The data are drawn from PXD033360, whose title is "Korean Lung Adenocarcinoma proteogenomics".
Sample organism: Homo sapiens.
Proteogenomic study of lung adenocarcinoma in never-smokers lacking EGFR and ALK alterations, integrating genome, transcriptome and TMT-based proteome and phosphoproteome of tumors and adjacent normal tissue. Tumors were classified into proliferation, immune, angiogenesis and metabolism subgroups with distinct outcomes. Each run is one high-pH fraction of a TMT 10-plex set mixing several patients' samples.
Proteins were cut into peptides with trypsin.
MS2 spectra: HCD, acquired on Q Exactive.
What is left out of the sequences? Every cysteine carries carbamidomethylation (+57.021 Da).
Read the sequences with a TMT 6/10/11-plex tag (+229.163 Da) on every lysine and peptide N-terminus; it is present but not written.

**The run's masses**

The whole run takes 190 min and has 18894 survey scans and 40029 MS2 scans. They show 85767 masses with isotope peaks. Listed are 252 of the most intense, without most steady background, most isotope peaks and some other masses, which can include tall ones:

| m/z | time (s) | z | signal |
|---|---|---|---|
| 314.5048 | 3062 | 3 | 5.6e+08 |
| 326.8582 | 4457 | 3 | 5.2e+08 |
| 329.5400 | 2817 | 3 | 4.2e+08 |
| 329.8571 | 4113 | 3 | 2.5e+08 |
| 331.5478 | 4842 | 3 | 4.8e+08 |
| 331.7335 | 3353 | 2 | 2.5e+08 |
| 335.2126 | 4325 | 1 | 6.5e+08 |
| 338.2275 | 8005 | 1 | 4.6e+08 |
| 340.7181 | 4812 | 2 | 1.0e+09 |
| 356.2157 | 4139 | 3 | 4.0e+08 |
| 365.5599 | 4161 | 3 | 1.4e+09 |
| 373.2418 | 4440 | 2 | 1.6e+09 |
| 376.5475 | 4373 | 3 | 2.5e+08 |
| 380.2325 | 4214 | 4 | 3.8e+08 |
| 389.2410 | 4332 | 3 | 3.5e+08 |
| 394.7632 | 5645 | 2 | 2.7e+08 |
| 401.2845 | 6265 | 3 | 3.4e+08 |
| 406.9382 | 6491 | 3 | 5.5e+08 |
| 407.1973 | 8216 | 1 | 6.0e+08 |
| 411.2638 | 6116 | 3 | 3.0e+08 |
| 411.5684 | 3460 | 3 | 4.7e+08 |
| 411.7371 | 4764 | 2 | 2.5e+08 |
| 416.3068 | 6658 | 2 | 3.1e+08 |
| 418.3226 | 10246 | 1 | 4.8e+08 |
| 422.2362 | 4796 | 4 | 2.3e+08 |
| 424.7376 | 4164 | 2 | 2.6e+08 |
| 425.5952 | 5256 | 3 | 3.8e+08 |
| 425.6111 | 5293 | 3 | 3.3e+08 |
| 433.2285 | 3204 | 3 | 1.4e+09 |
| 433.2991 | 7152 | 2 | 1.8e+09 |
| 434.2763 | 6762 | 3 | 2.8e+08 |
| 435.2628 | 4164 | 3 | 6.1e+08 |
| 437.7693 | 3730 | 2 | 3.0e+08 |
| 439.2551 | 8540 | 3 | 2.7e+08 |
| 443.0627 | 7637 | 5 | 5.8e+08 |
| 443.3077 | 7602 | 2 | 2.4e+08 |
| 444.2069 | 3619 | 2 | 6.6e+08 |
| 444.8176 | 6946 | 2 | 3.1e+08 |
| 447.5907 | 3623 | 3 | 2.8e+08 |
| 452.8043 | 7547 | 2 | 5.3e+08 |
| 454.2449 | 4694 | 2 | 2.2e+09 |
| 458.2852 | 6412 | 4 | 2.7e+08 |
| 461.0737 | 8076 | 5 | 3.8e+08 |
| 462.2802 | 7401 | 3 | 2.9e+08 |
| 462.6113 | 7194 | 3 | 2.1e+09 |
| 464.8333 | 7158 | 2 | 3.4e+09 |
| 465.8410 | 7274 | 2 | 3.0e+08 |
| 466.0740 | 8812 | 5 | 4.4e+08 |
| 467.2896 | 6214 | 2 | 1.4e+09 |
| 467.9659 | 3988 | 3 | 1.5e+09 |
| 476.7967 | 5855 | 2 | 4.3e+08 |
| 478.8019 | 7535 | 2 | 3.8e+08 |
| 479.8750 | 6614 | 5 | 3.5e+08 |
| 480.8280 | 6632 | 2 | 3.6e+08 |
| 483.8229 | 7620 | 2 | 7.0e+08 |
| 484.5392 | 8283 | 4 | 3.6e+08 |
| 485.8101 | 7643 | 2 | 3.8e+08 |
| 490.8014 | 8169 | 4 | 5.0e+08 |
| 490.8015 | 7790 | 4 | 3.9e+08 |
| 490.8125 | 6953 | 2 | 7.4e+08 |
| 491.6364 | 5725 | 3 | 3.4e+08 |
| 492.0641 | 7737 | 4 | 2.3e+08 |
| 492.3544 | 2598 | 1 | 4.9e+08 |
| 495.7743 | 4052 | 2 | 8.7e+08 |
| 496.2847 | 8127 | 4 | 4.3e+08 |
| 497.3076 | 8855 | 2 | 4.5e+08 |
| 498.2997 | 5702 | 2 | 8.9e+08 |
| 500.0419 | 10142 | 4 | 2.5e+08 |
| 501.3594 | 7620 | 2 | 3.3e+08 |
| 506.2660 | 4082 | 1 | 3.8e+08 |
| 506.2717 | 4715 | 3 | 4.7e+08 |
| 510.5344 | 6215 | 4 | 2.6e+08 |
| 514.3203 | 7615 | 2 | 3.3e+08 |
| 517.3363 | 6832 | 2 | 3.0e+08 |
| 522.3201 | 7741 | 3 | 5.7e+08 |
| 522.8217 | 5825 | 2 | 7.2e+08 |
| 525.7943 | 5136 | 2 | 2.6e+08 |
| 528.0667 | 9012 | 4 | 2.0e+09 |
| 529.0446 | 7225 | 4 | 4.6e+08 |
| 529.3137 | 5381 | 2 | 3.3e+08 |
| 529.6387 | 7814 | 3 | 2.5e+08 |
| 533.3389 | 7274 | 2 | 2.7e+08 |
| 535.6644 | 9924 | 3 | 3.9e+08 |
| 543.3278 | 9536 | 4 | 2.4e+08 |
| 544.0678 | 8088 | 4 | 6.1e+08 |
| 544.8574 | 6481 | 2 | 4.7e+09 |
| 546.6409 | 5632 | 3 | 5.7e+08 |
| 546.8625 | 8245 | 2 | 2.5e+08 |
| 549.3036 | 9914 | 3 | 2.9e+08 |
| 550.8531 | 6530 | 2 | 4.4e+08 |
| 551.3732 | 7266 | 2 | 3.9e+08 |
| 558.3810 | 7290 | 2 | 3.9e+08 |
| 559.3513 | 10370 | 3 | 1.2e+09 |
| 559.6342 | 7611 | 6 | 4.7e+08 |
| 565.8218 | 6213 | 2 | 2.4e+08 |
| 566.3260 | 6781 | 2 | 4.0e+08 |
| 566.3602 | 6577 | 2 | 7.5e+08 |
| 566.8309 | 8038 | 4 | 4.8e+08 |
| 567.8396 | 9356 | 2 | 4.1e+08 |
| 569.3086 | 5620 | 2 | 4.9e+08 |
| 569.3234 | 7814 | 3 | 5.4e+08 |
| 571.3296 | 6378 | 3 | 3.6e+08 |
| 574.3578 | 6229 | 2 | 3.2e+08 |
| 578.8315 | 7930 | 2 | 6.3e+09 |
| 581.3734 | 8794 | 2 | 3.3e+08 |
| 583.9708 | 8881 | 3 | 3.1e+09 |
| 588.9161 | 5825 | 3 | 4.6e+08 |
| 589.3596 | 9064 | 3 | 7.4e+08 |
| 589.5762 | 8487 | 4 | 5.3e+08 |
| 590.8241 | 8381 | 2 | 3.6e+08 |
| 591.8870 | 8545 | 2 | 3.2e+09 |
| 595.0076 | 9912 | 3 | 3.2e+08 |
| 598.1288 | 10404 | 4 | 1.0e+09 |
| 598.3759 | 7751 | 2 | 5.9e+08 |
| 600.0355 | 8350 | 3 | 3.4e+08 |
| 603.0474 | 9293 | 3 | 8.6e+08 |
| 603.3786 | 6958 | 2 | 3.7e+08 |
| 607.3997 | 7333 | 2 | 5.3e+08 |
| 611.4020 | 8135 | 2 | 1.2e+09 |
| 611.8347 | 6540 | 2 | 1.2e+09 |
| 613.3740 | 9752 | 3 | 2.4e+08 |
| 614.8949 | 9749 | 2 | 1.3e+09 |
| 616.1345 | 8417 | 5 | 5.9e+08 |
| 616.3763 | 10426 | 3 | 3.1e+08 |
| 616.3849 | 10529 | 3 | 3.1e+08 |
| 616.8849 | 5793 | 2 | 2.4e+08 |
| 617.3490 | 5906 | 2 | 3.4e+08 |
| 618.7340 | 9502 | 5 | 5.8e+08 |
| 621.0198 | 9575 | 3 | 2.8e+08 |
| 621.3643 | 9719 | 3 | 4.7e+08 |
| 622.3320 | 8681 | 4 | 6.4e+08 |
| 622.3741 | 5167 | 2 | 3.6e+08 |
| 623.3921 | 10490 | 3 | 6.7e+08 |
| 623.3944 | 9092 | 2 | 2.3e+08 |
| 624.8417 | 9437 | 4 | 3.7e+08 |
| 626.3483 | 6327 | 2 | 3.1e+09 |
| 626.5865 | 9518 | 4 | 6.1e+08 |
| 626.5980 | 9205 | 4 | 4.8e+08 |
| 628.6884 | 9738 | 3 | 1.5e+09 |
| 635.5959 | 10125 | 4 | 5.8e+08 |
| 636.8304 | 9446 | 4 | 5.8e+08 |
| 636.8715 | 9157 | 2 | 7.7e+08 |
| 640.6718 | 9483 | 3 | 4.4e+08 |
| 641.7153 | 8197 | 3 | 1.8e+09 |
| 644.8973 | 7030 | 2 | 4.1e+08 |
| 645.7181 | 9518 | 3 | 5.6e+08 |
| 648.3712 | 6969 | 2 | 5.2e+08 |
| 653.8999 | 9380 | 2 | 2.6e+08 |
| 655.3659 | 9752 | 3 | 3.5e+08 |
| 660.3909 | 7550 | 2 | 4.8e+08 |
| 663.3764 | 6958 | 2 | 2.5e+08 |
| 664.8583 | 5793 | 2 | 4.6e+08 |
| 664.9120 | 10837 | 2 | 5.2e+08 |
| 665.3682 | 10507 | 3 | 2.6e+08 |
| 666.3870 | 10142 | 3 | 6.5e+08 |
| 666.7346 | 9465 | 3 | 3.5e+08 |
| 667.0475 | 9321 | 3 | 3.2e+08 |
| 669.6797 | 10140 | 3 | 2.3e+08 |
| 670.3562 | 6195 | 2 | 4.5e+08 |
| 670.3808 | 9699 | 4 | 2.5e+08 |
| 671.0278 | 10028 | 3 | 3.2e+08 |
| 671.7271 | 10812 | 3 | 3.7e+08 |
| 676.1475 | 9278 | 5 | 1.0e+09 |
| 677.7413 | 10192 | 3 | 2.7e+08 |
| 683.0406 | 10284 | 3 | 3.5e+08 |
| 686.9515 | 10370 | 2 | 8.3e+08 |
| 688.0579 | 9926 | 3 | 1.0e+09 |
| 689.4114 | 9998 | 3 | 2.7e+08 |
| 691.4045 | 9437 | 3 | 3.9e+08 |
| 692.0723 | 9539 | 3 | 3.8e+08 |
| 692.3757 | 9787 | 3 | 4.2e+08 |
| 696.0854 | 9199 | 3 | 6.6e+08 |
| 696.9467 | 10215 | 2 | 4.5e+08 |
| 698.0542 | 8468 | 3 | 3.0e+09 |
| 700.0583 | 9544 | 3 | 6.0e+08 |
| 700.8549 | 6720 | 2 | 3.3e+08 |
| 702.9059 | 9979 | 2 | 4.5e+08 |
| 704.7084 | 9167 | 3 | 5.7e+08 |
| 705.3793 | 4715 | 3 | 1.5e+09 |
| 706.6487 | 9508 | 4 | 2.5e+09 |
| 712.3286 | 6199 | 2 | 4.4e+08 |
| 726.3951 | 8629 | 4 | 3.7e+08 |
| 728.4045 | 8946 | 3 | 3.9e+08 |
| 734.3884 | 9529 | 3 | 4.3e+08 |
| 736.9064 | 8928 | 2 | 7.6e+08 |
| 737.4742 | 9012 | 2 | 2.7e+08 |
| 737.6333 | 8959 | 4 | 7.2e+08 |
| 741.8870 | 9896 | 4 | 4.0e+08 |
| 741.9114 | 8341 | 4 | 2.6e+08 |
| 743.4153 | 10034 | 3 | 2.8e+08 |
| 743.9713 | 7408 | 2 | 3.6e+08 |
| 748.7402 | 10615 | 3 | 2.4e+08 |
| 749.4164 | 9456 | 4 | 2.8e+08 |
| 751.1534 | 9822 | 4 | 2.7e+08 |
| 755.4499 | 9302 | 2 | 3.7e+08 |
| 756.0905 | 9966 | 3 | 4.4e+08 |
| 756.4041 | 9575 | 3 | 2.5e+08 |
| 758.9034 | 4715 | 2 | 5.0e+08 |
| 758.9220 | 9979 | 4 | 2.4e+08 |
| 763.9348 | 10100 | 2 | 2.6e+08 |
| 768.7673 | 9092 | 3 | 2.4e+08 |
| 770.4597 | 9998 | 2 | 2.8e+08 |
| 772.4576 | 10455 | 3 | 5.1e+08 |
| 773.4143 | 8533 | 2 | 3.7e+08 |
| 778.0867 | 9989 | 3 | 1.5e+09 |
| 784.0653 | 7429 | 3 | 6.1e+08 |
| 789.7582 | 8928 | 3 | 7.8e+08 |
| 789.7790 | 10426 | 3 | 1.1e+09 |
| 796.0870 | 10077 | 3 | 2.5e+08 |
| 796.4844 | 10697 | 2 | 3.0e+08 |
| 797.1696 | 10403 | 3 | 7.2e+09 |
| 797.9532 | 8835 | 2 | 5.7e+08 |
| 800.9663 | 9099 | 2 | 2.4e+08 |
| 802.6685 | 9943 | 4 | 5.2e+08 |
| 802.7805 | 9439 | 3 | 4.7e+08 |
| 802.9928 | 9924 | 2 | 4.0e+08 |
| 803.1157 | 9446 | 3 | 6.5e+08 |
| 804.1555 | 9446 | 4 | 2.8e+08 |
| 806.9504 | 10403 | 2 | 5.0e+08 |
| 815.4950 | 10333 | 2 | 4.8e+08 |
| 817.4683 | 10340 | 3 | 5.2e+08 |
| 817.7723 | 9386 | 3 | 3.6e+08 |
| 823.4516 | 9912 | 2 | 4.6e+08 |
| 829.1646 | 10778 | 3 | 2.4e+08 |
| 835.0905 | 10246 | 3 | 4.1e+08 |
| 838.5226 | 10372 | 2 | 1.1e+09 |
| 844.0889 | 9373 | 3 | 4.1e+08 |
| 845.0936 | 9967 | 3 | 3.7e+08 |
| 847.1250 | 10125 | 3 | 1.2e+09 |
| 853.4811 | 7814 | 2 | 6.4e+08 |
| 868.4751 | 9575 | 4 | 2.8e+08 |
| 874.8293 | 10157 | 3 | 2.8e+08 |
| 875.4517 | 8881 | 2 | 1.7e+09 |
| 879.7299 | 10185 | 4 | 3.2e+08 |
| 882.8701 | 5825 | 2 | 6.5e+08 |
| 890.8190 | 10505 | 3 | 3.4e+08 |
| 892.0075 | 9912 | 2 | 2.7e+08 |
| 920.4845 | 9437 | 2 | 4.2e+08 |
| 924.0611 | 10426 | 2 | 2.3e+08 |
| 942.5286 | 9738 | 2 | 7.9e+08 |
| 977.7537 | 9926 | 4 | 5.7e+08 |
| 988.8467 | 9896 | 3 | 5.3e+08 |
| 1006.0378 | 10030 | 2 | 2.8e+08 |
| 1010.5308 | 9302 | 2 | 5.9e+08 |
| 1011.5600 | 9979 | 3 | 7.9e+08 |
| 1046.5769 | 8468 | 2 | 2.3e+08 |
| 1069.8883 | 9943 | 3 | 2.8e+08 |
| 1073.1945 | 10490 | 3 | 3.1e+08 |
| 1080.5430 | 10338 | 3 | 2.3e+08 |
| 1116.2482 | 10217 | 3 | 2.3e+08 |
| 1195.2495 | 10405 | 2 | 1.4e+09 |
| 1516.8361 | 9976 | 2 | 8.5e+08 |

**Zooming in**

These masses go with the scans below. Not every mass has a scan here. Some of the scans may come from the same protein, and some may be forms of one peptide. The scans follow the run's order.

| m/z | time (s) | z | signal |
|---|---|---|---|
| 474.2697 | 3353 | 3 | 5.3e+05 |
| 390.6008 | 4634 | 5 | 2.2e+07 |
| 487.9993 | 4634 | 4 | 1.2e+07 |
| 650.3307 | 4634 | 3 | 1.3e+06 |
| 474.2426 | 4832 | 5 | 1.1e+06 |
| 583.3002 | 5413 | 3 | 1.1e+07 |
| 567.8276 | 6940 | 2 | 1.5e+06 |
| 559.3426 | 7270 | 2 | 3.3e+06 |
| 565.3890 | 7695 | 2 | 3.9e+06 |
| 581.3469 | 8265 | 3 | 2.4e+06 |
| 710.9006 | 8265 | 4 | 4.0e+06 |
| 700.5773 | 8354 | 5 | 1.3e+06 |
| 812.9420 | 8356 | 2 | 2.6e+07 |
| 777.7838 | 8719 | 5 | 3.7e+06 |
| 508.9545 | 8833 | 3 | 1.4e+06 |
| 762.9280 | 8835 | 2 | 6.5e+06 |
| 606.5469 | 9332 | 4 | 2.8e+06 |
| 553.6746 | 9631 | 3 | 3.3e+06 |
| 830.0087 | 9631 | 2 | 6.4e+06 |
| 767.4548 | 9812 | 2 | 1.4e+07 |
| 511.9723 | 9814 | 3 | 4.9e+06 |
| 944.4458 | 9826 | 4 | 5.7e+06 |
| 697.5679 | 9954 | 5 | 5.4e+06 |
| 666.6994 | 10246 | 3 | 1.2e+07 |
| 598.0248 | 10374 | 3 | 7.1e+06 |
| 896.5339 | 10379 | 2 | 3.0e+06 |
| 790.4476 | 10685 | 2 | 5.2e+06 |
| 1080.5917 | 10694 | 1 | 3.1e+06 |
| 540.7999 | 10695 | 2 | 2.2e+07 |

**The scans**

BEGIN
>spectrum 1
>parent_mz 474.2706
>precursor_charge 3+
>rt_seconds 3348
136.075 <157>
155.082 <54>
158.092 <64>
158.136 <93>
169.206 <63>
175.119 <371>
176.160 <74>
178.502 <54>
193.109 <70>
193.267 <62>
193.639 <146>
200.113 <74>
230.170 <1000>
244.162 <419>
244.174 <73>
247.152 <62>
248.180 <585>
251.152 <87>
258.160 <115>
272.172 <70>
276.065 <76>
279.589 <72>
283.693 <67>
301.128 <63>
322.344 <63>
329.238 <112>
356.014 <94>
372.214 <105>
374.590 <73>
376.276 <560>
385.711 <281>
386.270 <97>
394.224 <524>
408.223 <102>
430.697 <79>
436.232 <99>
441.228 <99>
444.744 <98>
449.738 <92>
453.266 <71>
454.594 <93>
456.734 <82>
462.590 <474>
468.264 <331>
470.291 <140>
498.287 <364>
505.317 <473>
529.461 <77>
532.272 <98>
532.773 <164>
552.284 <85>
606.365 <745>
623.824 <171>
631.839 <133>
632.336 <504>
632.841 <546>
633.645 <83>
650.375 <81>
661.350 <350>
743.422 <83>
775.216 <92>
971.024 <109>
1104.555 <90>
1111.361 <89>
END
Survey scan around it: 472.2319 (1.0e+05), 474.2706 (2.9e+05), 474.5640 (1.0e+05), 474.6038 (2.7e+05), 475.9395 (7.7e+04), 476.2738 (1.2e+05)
Interpretation: REYHTEK, probability 99%
Protein: Fibrinogen alpha chain (FGA, P02671)
Matched peaks: tag ion (230.17), y3 (606.37), y1 (376.28), y2 (505.32), b2-NH3 (498.29), b3-NH3 (661.35), precursor-H2O+++ (468.26), immonium Y (136.08), b1++ (193.64), b2++ (258.16), y4++ (372.21), b4++ (408.22), y5-H2O++ (444.74), b1 (386.27), b5-H2O++ (449.74), y4 (743.42), a3 (650.38)

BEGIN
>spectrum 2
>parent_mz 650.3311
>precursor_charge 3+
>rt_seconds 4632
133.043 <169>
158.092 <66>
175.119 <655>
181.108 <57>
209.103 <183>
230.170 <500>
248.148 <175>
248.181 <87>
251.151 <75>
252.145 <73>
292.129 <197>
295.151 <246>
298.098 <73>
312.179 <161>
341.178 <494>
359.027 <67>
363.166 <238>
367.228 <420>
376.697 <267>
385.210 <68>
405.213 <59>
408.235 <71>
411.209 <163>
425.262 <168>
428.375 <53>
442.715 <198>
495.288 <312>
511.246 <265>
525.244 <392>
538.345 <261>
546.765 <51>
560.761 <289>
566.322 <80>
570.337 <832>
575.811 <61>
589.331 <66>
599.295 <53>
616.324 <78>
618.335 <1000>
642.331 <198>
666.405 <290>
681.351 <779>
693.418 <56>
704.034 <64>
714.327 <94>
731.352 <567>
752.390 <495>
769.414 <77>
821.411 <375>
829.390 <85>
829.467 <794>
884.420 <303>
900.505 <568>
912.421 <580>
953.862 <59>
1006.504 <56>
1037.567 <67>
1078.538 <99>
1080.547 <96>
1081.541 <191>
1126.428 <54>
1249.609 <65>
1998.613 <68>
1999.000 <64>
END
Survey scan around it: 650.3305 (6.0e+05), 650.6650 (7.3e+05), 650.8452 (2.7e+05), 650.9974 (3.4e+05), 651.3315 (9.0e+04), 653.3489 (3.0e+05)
Interpretation: HQADACHAYQIIHR, probability 99%
Protein: Legumain (LGMN, Q99538)
Matched peaks: y6 (829.47), b4 (681.35), y1 (175.12), b6 (912.42), y7 (900.51), tag ion (230.17), b5 (752.39), b4++ (341.18), b1 (367.23), b7++ (525.24), b2 (495.29), a6 (884.42), y5 (666.41), b8++ (560.76), b5++ (376.70), y4 (538.35), y2-NH3 (295.15), internal-AYQ (363.17), internal-YQ (292.13), internal-HA (209.10), b2++ (248.15), immonium C(cam) (133.04), y3 (425.26), y2 (312.18), b3 (566.32), internal-IH (251.15), internal-CH (298.10), y3-NH3 (408.24), y8 (1037.57), y1-NH3 (158.09), internal-YQI (405.21), internal-HA-CO (181.11), y9++ (599.30)

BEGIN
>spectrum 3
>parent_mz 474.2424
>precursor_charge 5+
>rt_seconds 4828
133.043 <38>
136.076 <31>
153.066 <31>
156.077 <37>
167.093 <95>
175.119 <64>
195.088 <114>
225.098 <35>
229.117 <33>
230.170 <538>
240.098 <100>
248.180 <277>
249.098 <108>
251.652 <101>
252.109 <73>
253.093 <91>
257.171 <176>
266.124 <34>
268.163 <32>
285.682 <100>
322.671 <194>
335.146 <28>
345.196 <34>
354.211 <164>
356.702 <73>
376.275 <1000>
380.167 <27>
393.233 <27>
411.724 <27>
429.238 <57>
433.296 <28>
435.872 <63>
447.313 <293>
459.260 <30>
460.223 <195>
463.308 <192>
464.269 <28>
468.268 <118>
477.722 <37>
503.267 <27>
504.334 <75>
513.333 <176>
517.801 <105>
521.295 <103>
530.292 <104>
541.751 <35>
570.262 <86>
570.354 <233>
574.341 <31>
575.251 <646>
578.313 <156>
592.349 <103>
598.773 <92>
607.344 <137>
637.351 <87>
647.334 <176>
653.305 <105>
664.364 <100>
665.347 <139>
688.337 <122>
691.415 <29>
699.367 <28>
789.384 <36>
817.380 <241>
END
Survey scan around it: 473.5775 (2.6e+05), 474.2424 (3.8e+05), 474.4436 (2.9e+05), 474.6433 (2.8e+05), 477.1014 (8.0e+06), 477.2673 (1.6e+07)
Interpretation: DDDLEHQGGHVLDHGHK, probability 99%
Protein: Kininogen-1 (KNG1, P01042)
Matched peaks: y1 (376.28), b3 (575.25), tag ion (230.17), b5 (817.38), y3 (570.35), b2 (460.22), y2++ (257.17), y2 (513.33), y4++ (354.21), b4 (688.34), y6++ (468.27), internal-GH (195.09), y7++ (517.80), y3++ (285.68), internal-GH-CO (167.09), b9++ (598.77), internal-DH (253.09), b8++ (570.26), internal-GGH (252.11), y10+++ (429.24), b6++ (477.72), a5 (789.38), internal-DH-CO (225.10), b7++ (541.75), b1 (345.20), internal-HQ (266.12), internal-DL (229.12), y6-H2O++ (459.26), y5++ (411.72), internal-HQGG (380.17)

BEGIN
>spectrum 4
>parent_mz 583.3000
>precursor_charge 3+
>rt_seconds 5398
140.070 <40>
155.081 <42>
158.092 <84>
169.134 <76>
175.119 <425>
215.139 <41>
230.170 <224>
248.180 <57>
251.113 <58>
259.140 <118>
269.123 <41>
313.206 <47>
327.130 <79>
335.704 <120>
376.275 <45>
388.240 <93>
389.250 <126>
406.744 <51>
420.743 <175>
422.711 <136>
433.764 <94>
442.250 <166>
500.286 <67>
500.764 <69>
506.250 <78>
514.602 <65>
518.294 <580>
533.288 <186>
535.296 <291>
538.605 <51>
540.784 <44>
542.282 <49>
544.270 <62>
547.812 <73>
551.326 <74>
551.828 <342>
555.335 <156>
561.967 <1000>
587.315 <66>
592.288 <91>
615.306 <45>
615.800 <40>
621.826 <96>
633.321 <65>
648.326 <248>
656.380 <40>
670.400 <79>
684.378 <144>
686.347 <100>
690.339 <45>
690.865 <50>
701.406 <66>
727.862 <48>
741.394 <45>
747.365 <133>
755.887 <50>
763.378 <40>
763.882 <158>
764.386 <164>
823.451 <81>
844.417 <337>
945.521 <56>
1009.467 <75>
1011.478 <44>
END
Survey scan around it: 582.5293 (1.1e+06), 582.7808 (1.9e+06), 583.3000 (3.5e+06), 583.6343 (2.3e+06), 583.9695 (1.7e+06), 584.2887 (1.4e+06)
Interpretation: M[Oxidation]ELERPGGN[Deamidated]EITR, probability 99%
Protein: Fibrinogen alpha chain (FGA, P02671)
Matched peaks: precursor-CH4SO+++ (561.97), y4 (518.29), y1 (175.12), y8 (844.42), tag ion (230.17), b2-CH4SO (442.25), b3-CH4SO (555.34), b4-CH4SO (684.38), y8++ (422.71), y7 (747.37), y3 (389.25), y2-NH3 (259.14), y12++ (686.35), y11++ (621.83), y1-NH3 (158.09), internal-PGGN[Deamidated] (327.13), b2 (506.25), y9++ (500.76), y4-H2O (500.29), y5 (633.32), b11-H2O++ (727.86), y6 (690.34), y5-H2O (615.31), b9++ (615.80)

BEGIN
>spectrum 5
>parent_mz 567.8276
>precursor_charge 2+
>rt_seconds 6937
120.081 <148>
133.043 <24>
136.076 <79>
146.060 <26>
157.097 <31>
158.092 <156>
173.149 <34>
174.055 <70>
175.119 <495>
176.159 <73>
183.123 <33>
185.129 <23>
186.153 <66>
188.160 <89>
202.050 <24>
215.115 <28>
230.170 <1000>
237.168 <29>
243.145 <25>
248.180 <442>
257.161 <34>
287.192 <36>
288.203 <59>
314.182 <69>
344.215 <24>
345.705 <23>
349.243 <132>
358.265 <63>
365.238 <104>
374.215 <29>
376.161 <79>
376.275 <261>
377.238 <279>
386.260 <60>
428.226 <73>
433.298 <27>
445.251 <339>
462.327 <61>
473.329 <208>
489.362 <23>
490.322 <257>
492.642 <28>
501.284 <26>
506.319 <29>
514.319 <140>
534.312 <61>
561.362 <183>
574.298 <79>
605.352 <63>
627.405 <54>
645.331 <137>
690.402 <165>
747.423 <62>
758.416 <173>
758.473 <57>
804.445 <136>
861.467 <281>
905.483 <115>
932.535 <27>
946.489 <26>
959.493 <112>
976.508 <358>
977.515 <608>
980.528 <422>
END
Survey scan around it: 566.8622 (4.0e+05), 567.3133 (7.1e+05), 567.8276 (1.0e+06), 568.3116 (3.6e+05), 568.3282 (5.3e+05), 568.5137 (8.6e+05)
Interpretation: FLAEGGGVR, probability 99%
Protein: Fibrinogen alpha chain (FGA, P02671)
Matched peaks: tag ion (230.17), y1 (175.12), y5 (445.25), b7 (861.47), b1 (377.24), b2 (490.32), b3 (561.36), y8 (758.42), b4 (690.40), y1-NH3 (158.09), immonium F (120.08), y7 (645.33), b6 (804.45), a1 (349.24), y6 (574.30), y5-NH3 (428.23), y3-NH3 (314.18), b5 (747.42), a2 (462.33), y2-NH3 (257.16)

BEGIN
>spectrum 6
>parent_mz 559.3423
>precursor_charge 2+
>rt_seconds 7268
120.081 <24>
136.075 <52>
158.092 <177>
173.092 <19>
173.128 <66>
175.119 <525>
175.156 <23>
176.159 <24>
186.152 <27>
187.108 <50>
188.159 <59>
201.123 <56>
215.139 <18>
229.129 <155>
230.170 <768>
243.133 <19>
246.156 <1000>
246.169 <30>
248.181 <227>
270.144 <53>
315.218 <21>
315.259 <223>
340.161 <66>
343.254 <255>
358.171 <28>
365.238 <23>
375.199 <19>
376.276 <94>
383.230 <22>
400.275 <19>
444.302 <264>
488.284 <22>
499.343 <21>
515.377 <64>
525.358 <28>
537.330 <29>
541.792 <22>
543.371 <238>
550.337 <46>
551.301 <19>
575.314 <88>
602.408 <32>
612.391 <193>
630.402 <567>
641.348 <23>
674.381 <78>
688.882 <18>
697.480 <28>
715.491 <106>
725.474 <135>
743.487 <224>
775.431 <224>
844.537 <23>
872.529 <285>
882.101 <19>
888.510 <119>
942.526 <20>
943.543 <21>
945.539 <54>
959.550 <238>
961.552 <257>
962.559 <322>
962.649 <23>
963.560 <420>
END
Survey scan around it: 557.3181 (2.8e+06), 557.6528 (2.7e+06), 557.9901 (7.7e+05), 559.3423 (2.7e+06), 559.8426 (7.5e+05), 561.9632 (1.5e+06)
Interpretation: LTVSIEAR, probability 99%
Protein: Carboxypeptidase N subunit 2 (CPN2, P22792)
Matched peaks: y2 (246.16), tag ion (230.17), b4 (630.40), y1 (175.12), b6 (872.53), b2 (444.30), b1 (343.25), b3 (543.37), b5 (743.49), y7 (775.43), a1 (315.26), b4-H2O (612.39), y1-NH3 (158.09), y2-NH3 (229.13), b5-H2O (725.47), a5 (715.49), y5 (575.31), y6 (674.38), internal-TV-CO (173.13), a3 (515.38), internal-TV (201.12), internal-VS (187.11), precursor-H2O++ (550.34), a4 (602.41), y3-NH3 (358.17), b3-H2O (525.36), a6 (844.54), y4 (488.28), internal-IE (243.13), y3 (375.20), internal-IE-CO (215.14)

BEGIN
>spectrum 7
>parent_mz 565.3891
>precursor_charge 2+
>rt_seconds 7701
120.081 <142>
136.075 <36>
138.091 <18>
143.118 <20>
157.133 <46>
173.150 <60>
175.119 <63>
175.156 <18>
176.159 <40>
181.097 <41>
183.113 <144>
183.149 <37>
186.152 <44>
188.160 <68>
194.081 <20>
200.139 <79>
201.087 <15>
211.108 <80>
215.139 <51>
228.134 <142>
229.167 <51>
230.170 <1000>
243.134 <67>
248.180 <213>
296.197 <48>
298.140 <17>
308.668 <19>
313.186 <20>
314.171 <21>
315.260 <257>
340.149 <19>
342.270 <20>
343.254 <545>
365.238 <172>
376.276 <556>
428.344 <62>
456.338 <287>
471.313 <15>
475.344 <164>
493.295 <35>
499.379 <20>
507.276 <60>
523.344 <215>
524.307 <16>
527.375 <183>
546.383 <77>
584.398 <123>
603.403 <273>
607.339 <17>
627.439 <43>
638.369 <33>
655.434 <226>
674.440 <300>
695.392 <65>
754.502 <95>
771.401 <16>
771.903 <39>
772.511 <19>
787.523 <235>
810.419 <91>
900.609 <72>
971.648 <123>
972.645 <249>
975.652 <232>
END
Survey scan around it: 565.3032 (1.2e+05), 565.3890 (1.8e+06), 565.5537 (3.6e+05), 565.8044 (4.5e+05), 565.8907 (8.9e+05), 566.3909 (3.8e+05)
Interpretation: LLAGAVK, probability 99%
Protein: PSME3-interacting protein (PSME3IP1, Q9GZU8)
Matched peaks: tag ion (230.17), y1 (376.28), b1 (343.25), y5 (674.44), b2 (456.34), y4 (603.40), a1 (315.26), y6 (787.52), b5 (655.43), b3 (527.38), y2 (475.34), internal-GAV (228.13), b4 (584.40), b6 (754.50), y3 (546.38), a2 (428.34), a5 (627.44), internal-LAGA (313.19), a3 (499.38)

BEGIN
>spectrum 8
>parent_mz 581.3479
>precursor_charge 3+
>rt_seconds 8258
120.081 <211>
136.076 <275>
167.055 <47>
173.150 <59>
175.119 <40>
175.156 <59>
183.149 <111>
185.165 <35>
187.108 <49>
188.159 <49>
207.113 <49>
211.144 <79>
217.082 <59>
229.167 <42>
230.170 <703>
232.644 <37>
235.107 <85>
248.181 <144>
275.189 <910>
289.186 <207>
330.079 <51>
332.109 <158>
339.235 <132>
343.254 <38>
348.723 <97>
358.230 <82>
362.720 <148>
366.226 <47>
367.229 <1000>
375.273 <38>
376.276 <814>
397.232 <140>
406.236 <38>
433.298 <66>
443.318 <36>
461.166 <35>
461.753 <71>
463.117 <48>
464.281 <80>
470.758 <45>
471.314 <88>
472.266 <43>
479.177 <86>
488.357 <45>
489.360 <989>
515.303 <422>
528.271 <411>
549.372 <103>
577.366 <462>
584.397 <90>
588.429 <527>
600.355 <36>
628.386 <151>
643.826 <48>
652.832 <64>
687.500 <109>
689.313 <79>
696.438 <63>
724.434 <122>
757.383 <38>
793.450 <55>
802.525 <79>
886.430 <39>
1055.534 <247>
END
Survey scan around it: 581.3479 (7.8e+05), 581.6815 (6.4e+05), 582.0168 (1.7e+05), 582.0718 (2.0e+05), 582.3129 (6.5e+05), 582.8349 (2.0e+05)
Interpretation: HPLFSEDVVLK, probability 99%
Protein: Sorting nexin-8 (SNX8, Q9Y5X2)
Matched peaks: b1 (367.23), y2 (489.36), y1 (376.28), tag ion (230.17), y3 (588.43), b3 (577.37), b7++ (528.27), b7 (1055.53), immonium F (120.08), b3++ (289.19), internal-SED (332.11), b4++ (362.72), b5-H2O++ (397.23), a1 (339.24), b4 (724.43), internal-PL-CO (183.15), y4 (687.50), a3 (549.37), internal-FSED (479.18), internal-FS (235.11), b2 (464.28), internal-PL (211.14), internal-PLFSED (689.31), y5 (802.53), b6-H2O++ (461.75), a4 (696.44), internal-SE (217.08), b5-H2O (793.45), internal-FS-CO (207.11), b6++ (470.76), b5++ (406.24), b2++ (232.64)

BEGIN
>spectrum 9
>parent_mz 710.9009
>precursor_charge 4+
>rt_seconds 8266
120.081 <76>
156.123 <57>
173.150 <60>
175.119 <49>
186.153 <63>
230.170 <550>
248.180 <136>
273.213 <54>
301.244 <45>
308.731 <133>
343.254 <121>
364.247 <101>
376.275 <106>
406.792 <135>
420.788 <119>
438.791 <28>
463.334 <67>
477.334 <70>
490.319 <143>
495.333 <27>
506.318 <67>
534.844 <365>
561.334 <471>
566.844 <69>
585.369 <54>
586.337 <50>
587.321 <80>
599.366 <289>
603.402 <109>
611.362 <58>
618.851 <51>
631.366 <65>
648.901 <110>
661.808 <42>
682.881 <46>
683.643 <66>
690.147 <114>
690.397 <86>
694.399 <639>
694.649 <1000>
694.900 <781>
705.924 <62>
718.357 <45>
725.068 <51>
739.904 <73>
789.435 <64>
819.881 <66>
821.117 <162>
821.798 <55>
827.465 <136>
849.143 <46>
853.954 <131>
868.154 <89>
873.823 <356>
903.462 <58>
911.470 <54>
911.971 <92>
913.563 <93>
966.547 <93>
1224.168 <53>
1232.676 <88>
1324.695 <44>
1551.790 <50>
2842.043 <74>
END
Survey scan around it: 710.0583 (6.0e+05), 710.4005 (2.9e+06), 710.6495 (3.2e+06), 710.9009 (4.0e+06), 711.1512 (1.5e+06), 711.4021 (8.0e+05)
Interpretation: M[Oxidation]KGLIDEVNQDFTNRINK isolated at M+2, probability 99%
Protein: Fibrinogen alpha chain (FGA, P02671)
Matched peaks: precursor-CH4SO++++ M+1 (694.65), precursor-CH4SO++++ M+2 (694.90), precursor-CH4SO++++ (694.40), tag ion (230.17), y7++ (561.33), y2 (490.32), y12++ (853.95), y3 (603.40), y1 (376.28), y13++ M+1 (911.97), immonium F (120.08), y10++ (739.90), b6++ (566.84), b7++ (631.37), y11++ (789.44), y13++ (911.47), y8++ (618.85), y9++ (682.88)

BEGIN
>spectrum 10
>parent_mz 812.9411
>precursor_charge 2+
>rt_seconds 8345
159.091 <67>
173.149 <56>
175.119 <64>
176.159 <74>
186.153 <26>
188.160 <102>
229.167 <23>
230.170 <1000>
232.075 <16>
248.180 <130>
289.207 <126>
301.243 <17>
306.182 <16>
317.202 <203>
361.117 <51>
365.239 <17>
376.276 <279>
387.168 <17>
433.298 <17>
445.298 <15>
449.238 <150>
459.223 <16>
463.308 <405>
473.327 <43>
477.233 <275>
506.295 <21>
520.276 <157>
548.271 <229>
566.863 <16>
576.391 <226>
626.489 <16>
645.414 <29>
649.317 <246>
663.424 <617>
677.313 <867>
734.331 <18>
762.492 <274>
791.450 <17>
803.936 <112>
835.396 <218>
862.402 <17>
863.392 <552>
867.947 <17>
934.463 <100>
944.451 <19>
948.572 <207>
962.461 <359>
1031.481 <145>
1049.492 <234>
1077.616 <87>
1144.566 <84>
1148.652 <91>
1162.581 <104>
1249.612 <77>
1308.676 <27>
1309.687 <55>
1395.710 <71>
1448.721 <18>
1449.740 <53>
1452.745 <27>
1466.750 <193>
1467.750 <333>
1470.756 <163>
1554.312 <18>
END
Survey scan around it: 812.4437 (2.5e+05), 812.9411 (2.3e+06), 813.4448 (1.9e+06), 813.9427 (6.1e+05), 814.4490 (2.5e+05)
Interpretation: SCAEWVSLSK, probability 99%
Protein: ATP synthase peripheral stalk subunit d, mitochondrial (ATP5PD, O75947)
Matched peaks: tag ion (230.17), b4 (677.31), y4 (663.42), b5 (863.39), y2 (463.31), b6 (962.46), y1 (376.28), b2 (477.23), y5 (762.49), a4 (649.32), b7 (1049.49), b3 (548.27), y3 (576.39), a5 (835.40), y6 (948.57), b1 (317.20), a3 (520.28), a2 (449.24), b7-H2O (1031.48), a1 (289.21), precursor-H2O++ (803.94), b8 (1162.58), a6 (934.46), y8 (1148.65), y7 (1077.62), b8-H2O (1144.57), b9 (1249.61), immonium W (159.09), internal-CAE (361.12), y4-H2O (645.41), y9 (1308.68), b6-H2O (944.45), internal-AEW (387.17), internal-CA (232.08), b2-H2O (459.22), y2-H2O (445.30)

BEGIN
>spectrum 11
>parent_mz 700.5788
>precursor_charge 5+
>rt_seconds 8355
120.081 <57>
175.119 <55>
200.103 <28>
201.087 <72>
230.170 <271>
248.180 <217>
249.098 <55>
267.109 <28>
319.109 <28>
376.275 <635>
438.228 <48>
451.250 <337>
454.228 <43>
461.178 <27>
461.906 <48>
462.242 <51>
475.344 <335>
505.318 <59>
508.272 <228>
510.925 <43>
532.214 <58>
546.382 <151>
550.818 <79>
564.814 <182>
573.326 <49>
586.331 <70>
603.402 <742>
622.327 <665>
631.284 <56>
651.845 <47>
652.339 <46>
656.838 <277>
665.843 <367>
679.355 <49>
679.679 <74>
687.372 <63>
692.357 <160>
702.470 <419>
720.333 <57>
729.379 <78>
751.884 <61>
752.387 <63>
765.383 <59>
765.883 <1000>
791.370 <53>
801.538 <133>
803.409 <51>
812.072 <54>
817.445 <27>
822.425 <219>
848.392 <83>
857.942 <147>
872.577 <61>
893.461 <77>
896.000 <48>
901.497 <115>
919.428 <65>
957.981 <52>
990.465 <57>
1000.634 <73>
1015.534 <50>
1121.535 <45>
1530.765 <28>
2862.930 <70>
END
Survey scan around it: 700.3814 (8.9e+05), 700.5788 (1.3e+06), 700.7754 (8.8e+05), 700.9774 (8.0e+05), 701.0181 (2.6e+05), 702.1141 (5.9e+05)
Interpretation: RLEASDGGLDSAELAAELGM[Oxidation]EHQAVVGAVK isolated at M+1, probability 90%
Protein: Phenylalanine--tRNA ligase alpha subunit (FARSA, Q9Y285)
Matched peaks: b13++ (765.88), y4 (603.40), b10++ (622.33), y1 (376.28), y5 (702.47), b11++ (665.84), b6++ (451.25), y2 (475.34), b11-H2O++ (656.84), tag ion (230.17), b8++ (508.27), b14++ (822.43), b9++ (564.81), b12-H2O++ (692.36), y3 (546.38), b15++ (857.94), y6 (801.54), b6 (901.50), b16++ (893.46), y8 (1000.63), internal-EA (201.09), y7 (872.58), internal-EH-H2O (249.10), b17++ (957.98), b8 (1015.53), b13 (1530.77), internal-EH (267.11), internal-QA (200.10)

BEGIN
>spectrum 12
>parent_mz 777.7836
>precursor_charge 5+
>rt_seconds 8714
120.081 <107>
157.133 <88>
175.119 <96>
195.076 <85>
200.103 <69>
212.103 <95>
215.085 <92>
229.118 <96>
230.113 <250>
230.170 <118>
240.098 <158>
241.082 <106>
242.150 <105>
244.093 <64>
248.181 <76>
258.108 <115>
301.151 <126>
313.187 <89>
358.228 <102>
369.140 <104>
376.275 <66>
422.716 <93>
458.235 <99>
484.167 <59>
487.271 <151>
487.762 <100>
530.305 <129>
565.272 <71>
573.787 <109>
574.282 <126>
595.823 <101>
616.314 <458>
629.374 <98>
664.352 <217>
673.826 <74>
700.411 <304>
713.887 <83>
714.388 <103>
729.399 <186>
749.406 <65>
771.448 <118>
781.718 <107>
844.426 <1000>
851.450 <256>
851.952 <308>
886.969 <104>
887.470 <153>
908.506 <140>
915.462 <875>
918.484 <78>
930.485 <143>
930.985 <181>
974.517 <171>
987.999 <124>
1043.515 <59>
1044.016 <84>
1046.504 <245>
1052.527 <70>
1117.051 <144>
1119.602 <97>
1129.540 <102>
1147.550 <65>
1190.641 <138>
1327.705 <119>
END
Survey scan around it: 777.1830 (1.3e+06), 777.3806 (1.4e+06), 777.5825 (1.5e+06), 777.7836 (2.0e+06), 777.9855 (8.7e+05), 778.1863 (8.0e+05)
Interpretation: QEELDAMTQALQEQDSAFGAVHAQM[Oxidation]HAAVGQLGR isolated at M+2, probability 90%
Protein: Protein PML (PML, P29590)
Matched peaks: b5 (844.43), b6 (915.46), b3 (616.31), y7 (700.41), internal-TQ (230.11), b7 (1046.50), b4 (729.40), internal-QE-H2O (240.10), a6 (887.47), b2 (487.27), y9 (908.51), y12-CH4SO (1190.64), y5 (530.31), internal-TQA (301.15), y13-CH4SO (1327.71), y8 (771.45), tag ion (230.17), internal-QE (258.11), immonium F (120.08), internal-LQ (242.15), b1 (358.23), b8-H2O (1129.54), y6 (629.37), y11-CH4SO (1119.60), internal-LD (229.12), y1 (175.12), internal-TQ-H2O (212.10), internal-QAL (313.19), internal-QA (200.10), b8 (1147.55), internal-QD (244.09)

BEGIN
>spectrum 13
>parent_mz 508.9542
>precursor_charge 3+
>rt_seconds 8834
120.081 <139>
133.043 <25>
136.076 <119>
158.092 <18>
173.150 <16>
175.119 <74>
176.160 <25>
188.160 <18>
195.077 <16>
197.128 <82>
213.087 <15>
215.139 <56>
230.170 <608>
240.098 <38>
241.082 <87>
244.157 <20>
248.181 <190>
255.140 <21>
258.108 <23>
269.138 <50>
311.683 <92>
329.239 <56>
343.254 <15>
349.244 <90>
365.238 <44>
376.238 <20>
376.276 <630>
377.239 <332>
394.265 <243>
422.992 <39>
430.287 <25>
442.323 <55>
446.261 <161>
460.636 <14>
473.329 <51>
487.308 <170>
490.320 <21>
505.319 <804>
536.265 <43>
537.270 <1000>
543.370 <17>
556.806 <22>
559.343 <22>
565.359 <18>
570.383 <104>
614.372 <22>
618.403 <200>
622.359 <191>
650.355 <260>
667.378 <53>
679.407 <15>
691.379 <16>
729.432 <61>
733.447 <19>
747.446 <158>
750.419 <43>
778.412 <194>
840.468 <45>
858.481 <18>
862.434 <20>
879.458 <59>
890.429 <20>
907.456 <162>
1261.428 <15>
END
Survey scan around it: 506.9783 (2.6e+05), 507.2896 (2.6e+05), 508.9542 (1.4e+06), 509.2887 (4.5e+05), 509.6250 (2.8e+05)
Interpretation: FCIQEIEK, probability 99%
Protein: RRP12-like protein (RRP12, Q5JTH9)
Matched peaks: b2 (537.27), y2 (505.32), y1 (376.28), tag ion (230.17), b1 (377.24), b3 (650.36), y3 (618.40), b4 (778.41), a3 (622.36), y2-H2O (487.31), b5 (907.46), y4 (747.45), immonium F (120.08), a1 (349.24), y4-H2O (729.43), a5 (879.46), a4 (750.42), internal-QE-H2O (240.10), immonium C(cam) (133.04), internal-QE (258.11), y2-H2O++ (244.16), b5-NH3 (890.43), y5-NH3 (858.48)

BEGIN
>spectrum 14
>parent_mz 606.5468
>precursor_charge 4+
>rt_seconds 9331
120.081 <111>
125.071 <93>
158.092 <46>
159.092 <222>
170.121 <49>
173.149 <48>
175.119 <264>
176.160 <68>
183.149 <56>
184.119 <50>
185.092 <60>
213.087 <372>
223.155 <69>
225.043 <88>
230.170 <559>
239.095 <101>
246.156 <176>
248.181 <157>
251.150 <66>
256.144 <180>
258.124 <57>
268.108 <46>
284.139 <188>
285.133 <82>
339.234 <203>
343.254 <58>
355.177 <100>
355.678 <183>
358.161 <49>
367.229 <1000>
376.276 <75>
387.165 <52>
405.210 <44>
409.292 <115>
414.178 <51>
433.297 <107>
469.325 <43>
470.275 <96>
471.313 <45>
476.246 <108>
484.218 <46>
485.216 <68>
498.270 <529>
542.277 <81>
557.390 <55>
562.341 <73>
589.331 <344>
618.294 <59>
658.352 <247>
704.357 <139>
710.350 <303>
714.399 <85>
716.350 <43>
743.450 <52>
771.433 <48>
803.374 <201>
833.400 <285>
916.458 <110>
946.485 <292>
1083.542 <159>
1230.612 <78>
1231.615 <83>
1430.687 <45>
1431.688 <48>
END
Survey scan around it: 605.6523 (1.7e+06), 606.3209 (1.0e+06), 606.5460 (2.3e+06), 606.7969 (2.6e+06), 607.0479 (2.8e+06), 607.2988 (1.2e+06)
Interpretation: HMPDPWAEFHLEDIATER, probability 99%
Protein: Eukaryotic elongation factor 2 kinase (EEF2K, O00418)
Matched peaks: b1 (367.23), tag ion (230.17), b2 (498.27), internal-PD (213.09), y5 (589.33), b4 (710.35), y8 (946.49), y7 (833.40), y1 (175.12), immonium W (159.09), a1 (339.23), internal-PW (284.14), b4++ (355.68), internal-PW-CO (256.14), y9 (1083.54), y6 (704.36), immonium F (120.08), y4 (476.25), internal-PWA (355.18), a2 (470.28), y10 M+1 (1231.62), internal-FH (285.13), y9++ (542.28), y10 (1230.61), internal-HL-CO (223.16), internal-AEFH (485.22), internal-HL (251.15), internal-PD-CO (185.09), internal-WA (258.12), internal-WAE (387.17), internal-EFH (414.18), b1++ (184.12), internal-LED (358.16), y12 M+1 (1431.69), y1-NH3 (158.09), internal-PWAE (484.22), y12 (1430.69), y3 (405.21)

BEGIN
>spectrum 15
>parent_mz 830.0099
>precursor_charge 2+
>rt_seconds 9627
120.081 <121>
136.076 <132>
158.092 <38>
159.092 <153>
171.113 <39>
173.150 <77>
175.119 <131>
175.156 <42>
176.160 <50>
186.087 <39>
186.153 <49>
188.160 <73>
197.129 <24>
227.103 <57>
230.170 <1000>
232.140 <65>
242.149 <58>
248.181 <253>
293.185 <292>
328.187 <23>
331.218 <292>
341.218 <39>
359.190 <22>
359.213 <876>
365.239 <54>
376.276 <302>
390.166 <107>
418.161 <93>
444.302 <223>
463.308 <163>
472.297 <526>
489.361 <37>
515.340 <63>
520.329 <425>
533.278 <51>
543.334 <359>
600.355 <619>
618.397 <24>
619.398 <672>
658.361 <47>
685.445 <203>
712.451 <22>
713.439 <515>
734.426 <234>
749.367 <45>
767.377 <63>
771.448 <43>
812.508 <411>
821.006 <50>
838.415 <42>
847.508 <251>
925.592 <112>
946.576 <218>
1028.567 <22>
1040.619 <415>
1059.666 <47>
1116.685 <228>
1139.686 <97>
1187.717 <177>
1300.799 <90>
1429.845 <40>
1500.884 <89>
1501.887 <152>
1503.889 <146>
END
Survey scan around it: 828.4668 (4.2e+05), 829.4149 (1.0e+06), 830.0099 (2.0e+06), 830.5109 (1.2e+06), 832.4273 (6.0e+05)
Interpretation: EIAGIVLDVGSK, probability 99%
Protein: Quinone oxidoreductase-like protein 1 (CRYZL1, O95825)
Matched peaks: tag ion (230.17), b1 (359.21), y4 (619.40), b4 (600.36), b2 (472.30), b5 (713.44), y3 (520.33), b8 (1040.62), b6 (812.51), b3 (543.33), y1 (376.28), a1 (331.22), y6 (847.51), y5 (734.43), y9 (1116.69), a2 (444.30), y7 (946.58), a5 (685.45), y10 (1187.72), y2 (463.31), b7 (925.59), b9 (1139.69), y11 (1300.80), a3 (515.34), internal-IAG (242.15), precursor-H2O++ (821.01), y8 (1059.67), internal-AGIV (341.22), internal-GI (171.11), internal-VLD (328.19)

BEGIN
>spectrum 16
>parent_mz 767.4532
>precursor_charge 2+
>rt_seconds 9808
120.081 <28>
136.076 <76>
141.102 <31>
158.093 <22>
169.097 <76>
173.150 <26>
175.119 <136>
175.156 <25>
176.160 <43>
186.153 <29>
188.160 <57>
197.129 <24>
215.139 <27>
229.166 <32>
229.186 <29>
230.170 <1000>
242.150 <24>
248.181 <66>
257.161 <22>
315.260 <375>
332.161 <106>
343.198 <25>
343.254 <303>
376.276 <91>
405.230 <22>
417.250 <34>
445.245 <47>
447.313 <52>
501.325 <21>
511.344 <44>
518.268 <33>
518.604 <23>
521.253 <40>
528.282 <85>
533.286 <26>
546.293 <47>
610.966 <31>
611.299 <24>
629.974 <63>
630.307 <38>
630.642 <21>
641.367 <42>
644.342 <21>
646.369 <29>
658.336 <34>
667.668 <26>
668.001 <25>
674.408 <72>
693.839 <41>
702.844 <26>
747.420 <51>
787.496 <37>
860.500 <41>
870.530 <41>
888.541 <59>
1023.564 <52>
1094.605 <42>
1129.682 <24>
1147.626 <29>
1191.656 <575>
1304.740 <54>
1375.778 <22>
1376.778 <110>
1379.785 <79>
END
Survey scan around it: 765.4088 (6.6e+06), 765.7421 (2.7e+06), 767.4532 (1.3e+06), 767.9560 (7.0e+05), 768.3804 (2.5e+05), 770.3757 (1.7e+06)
Interpretation: LPAYLTIQMVR, probability 99%
Protein: Ubiquitin carboxyl-terminal hydrolase 14 (USP14, P54578)
Matched peaks: tag ion (230.17), y10 (1191.66), a1 (315.26), b1 (343.25), y1 (175.12), internal-PAY (332.16), immonium Y (136.08), internal-PA (169.10), b4 (674.41), b6 (888.54), y8 (1023.56), y6 (747.42), internal-PAYL (445.25), internal-PAYLT (546.29), b3 (511.34), y9 (1094.61), b6-H2O (870.53), y7 (860.50), b5 (787.50), internal-PA-CO (141.10), y5 (646.37), internal-LT (215.14), y4 (533.29), internal-TIQ (343.20), b8 (1129.68), internal-LT-H2O (197.13), internal-IQ (242.15), y1-NH3 (158.09), y3 (405.23), y2-NH3 (257.16)

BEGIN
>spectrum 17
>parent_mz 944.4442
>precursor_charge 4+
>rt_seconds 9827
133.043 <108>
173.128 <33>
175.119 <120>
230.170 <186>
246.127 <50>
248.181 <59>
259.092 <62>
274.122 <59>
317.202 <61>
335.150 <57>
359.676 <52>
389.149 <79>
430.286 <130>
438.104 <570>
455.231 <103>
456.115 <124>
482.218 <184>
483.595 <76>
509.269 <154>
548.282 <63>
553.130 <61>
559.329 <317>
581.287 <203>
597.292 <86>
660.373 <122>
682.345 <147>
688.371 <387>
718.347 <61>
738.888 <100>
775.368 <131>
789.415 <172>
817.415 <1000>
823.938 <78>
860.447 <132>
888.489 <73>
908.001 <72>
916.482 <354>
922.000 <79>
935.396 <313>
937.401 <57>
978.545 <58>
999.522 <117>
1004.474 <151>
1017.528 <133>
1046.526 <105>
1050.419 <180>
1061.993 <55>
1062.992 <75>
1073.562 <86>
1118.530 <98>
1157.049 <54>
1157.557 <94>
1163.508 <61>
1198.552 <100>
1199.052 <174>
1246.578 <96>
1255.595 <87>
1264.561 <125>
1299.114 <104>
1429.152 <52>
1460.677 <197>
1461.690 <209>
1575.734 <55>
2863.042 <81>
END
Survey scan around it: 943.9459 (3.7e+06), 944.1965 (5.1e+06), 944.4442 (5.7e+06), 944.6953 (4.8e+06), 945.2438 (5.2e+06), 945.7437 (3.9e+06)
Interpretation: SLEEEVTCSICLDYLRDPVTIDCGHVFCR isolated at M+2, probability 99%
Protein: Tripartite motif-containing protein 26 (TRIM26, Q12899)
Matched peaks: b5 (817.42), b4 (688.37), b6 (916.48), b3 (559.33), y7 (935.40), y12 M+1 (1461.69), y4 (581.29), y12 (1460.68), tag ion (230.17), y3 (482.22), y8 (1050.42), y19++ M+1 (1199.05), a5 (789.42), y16++ (1004.47), b7 (1017.53), y6 (775.37), b2 (430.29), y10 (1264.56), a4 (660.37), y1 (175.12), b7-H2O (999.52), immonium C(cam) (133.04), y19++ (1198.55), y18++ (1118.53), b9-H2O (1246.58), b17++ M+1 (1157.56), internal-CLD (389.15), a6 (888.49), internal-DYLR (548.28), internal-EE (259.09), y5 (718.35), y9 (1163.51), b1 (317.20), internal-IC (274.12), y2 (335.15), y17++ (1061.99), b17++ (1157.05), y5++ (359.68), y23++ (1429.15), internal-IC-CO (246.13)

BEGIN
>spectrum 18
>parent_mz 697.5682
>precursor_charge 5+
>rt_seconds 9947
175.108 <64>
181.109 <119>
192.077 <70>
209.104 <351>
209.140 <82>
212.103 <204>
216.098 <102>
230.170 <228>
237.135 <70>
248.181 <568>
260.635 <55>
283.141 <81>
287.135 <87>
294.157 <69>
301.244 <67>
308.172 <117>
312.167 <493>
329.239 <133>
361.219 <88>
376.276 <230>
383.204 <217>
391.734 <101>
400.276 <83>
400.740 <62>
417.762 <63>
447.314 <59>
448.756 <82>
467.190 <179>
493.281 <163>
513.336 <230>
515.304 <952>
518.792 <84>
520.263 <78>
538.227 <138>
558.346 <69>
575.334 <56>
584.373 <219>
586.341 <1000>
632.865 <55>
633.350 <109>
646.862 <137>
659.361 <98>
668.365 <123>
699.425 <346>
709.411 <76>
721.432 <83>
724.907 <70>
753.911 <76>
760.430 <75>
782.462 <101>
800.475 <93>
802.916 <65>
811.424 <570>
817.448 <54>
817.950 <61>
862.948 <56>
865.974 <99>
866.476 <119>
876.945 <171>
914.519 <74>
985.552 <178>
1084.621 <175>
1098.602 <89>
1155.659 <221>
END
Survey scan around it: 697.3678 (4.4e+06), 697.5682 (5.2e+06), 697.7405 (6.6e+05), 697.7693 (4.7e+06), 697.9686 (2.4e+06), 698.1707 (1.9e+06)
Interpretation: no reliable match

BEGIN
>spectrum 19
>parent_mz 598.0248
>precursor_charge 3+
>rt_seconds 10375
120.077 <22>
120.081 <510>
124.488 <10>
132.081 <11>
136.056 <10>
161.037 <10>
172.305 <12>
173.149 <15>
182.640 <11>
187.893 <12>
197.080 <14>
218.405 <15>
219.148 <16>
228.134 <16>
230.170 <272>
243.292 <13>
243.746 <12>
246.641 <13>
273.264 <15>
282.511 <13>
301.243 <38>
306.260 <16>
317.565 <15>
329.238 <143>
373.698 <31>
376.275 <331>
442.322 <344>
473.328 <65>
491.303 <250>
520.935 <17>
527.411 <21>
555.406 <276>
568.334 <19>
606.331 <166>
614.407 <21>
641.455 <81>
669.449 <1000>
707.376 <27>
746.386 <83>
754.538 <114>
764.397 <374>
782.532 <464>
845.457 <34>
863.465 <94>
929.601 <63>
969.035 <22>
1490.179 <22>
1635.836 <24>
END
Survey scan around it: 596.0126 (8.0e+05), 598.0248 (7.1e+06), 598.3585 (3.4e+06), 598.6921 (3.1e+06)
Interpretation: VLINLFVGTDDK, probability 99%
Protein: Neprilysin (MME, P08473)
Matched peaks: b4 (669.45), immonium F (120.08), b5 (782.53), y5 (764.40), b2 (442.32), y1 (376.28), b3 (555.41), tag ion (230.17), y2 (491.30), y3 (606.33), b1 (329.24), a5 (754.54), y6 (863.47), y5-H2O (746.39), a4 (641.46), b6 (929.60), a1 (301.24), y6-H2O (845.46), y5-H2O++ (373.70), y4 (707.38), a3 (527.41), internal-IN (228.13)

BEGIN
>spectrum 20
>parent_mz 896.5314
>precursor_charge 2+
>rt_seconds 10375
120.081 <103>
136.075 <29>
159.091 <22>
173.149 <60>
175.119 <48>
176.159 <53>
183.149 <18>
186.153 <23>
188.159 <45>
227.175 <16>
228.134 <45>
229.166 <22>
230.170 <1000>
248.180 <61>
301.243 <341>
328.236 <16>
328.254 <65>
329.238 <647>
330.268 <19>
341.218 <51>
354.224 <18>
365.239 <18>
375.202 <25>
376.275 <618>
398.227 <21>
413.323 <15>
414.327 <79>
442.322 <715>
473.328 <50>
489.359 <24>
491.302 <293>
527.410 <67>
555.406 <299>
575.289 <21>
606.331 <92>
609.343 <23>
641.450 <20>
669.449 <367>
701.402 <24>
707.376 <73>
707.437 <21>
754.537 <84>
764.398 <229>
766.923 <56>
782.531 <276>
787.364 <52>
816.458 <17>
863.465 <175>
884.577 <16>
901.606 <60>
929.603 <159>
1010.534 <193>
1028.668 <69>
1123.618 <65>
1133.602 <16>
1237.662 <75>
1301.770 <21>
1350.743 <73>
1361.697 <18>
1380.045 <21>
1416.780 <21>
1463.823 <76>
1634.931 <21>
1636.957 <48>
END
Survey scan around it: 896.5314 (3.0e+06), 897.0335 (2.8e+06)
The same neutral mass as scan 19, at another charge and at about the same time. Shared peaks include scan 19's b5, b6, y1, y2, y3, y4, y5 and y6.
Interpretation: VLINLFVGTDDK, probability 99%
Protein: Neprilysin (MME, P08473)
Matched peaks: tag ion (230.17), b2 (442.32), b1 (329.24), y1 (376.28), b4 (669.45), a1 (301.24), b3 (555.41), y2 (491.30), b5 (782.53), y5 (764.40), y7 (1010.53), y6 (863.47), b6 (929.60), immonium F (120.08), y3 (606.33), a5 (754.54), a2 (414.33), y11 (1463.82), y9 (1237.66), y4 (707.38), y10 (1350.74), b7 (1028.67), a3 (527.41), y8 (1123.62), a6 (901.61), internal-LIN (341.22), internal-IN (228.13), internal-NLF (375.20), b11 (1416.78), b10 (1301.77), a4 (641.45), internal-LI (227.18)

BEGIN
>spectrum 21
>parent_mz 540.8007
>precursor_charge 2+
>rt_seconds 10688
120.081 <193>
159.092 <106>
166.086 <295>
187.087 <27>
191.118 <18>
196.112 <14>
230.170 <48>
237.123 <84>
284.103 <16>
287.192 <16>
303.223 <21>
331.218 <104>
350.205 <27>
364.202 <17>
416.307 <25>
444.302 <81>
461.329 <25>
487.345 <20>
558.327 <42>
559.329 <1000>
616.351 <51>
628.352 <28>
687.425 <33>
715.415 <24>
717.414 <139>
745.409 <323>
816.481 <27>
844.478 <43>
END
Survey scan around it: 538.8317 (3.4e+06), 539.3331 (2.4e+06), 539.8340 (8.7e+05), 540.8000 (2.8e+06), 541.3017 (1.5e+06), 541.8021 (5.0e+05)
Interpretation: TIDWVAF, probability 99%
Protein: ATP synthase peripheral stalk subunit d, mitochondrial (ATP5PD, O75947)
Matched peaks: b3 (559.33), b4 (745.41), y1 (166.09), immonium F (120.08), a4 (717.41), immonium W (159.09), b1 (331.22), y2 (237.12), b2 (444.30), tag ion (230.17), b5 (844.48), a5 (816.48), a2 (416.31), a1 (303.22)

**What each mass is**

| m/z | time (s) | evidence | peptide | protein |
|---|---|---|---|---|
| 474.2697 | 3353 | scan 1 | REYHTEK | FGA |
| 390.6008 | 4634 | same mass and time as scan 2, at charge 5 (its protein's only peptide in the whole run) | HQADACHAYQIIHR | LGMN (rests on one peptide) |
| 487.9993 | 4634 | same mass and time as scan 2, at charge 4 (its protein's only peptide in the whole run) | HQADACHAYQIIHR | LGMN (rests on one peptide) |
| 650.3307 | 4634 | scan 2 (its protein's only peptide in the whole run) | HQADACHAYQIIHR | LGMN (rests on one peptide) |
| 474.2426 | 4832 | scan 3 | DDDLEHQGGHVLDHGHK | KNG1 |
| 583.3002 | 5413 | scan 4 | M[Oxidation]ELERPGGN[Deamidated]EITR | FGA |
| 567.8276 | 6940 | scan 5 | FLAEGGGVR | FGA |
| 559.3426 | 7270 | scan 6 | LTVSIEAR | CPN2 |
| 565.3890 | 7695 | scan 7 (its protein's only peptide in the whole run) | LLAGAVK | PSME3IP1 (rests on one peptide) |
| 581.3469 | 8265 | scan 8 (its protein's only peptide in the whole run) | HPLFSEDVVLK | SNX8 (rests on one peptide) |
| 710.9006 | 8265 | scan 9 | M[Oxidation]KGLIDEVNQDFTNRINK isolated at M+2 | FGA |
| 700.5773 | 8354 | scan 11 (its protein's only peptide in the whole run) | RLEASDGGLDSAELAAELGM[Oxidation]EHQAVVGAVK isolated at M+1 | FARSA (rests on one peptide) |
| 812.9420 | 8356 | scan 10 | SCAEWVSLSK | ATP5PD |
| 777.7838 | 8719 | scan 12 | QEELDAMTQALQEQDSAFGAVHAQM[Oxidation]HAAVGQLGR isolated at M+2 | PML |
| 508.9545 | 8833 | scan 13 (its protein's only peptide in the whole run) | FCIQEIEK | RRP12 (rests on one peptide) |
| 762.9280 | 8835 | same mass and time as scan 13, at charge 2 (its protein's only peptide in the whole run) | FCIQEIEK | RRP12 (rests on one peptide) |
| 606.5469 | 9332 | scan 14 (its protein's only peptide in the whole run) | HMPDPWAEFHLEDIATER | EEF2K (rests on one peptide) |
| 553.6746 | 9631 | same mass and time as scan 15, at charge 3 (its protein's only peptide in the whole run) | EIAGIVLDVGSK | CRYZL1 (rests on one peptide) |
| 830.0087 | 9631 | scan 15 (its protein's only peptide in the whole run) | EIAGIVLDVGSK | CRYZL1 (rests on one peptide) |
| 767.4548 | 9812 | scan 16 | LPAYLTIQMVR | USP14 |
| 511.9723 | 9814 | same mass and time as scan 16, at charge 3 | LPAYLTIQMVR | USP14 |
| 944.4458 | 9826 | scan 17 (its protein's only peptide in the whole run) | SLEEEVTCSICLDYLRDPVTIDCGHVFCR isolated at M+2 | TRIM26 (rests on one peptide) |
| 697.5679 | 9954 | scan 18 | no label | - |
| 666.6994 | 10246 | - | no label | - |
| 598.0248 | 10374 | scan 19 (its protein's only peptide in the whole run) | VLINLFVGTDDK | MME (rests on one peptide) |
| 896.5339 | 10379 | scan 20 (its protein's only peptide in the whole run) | VLINLFVGTDDK | MME (rests on one peptide) |
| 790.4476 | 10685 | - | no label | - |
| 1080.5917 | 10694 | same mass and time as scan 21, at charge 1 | TIDWVAF | ATP5PD |
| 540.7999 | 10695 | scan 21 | TIDWVAF | ATP5PD |

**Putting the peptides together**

- Scans 1, 4, 5 and 9: 4 peptides of Fibrinogen alpha chain (FGA, P02671). These scans cover residues 27-35, 70-87, 259-271 and 426-432 of its 866 residues.
- Scans 10 and 21: 2 peptides of ATP synthase peripheral stalk subunit d, mitochondrial (ATP5PD, O75947). These scans cover residues 10-16 and 100-109 of its 161 residues.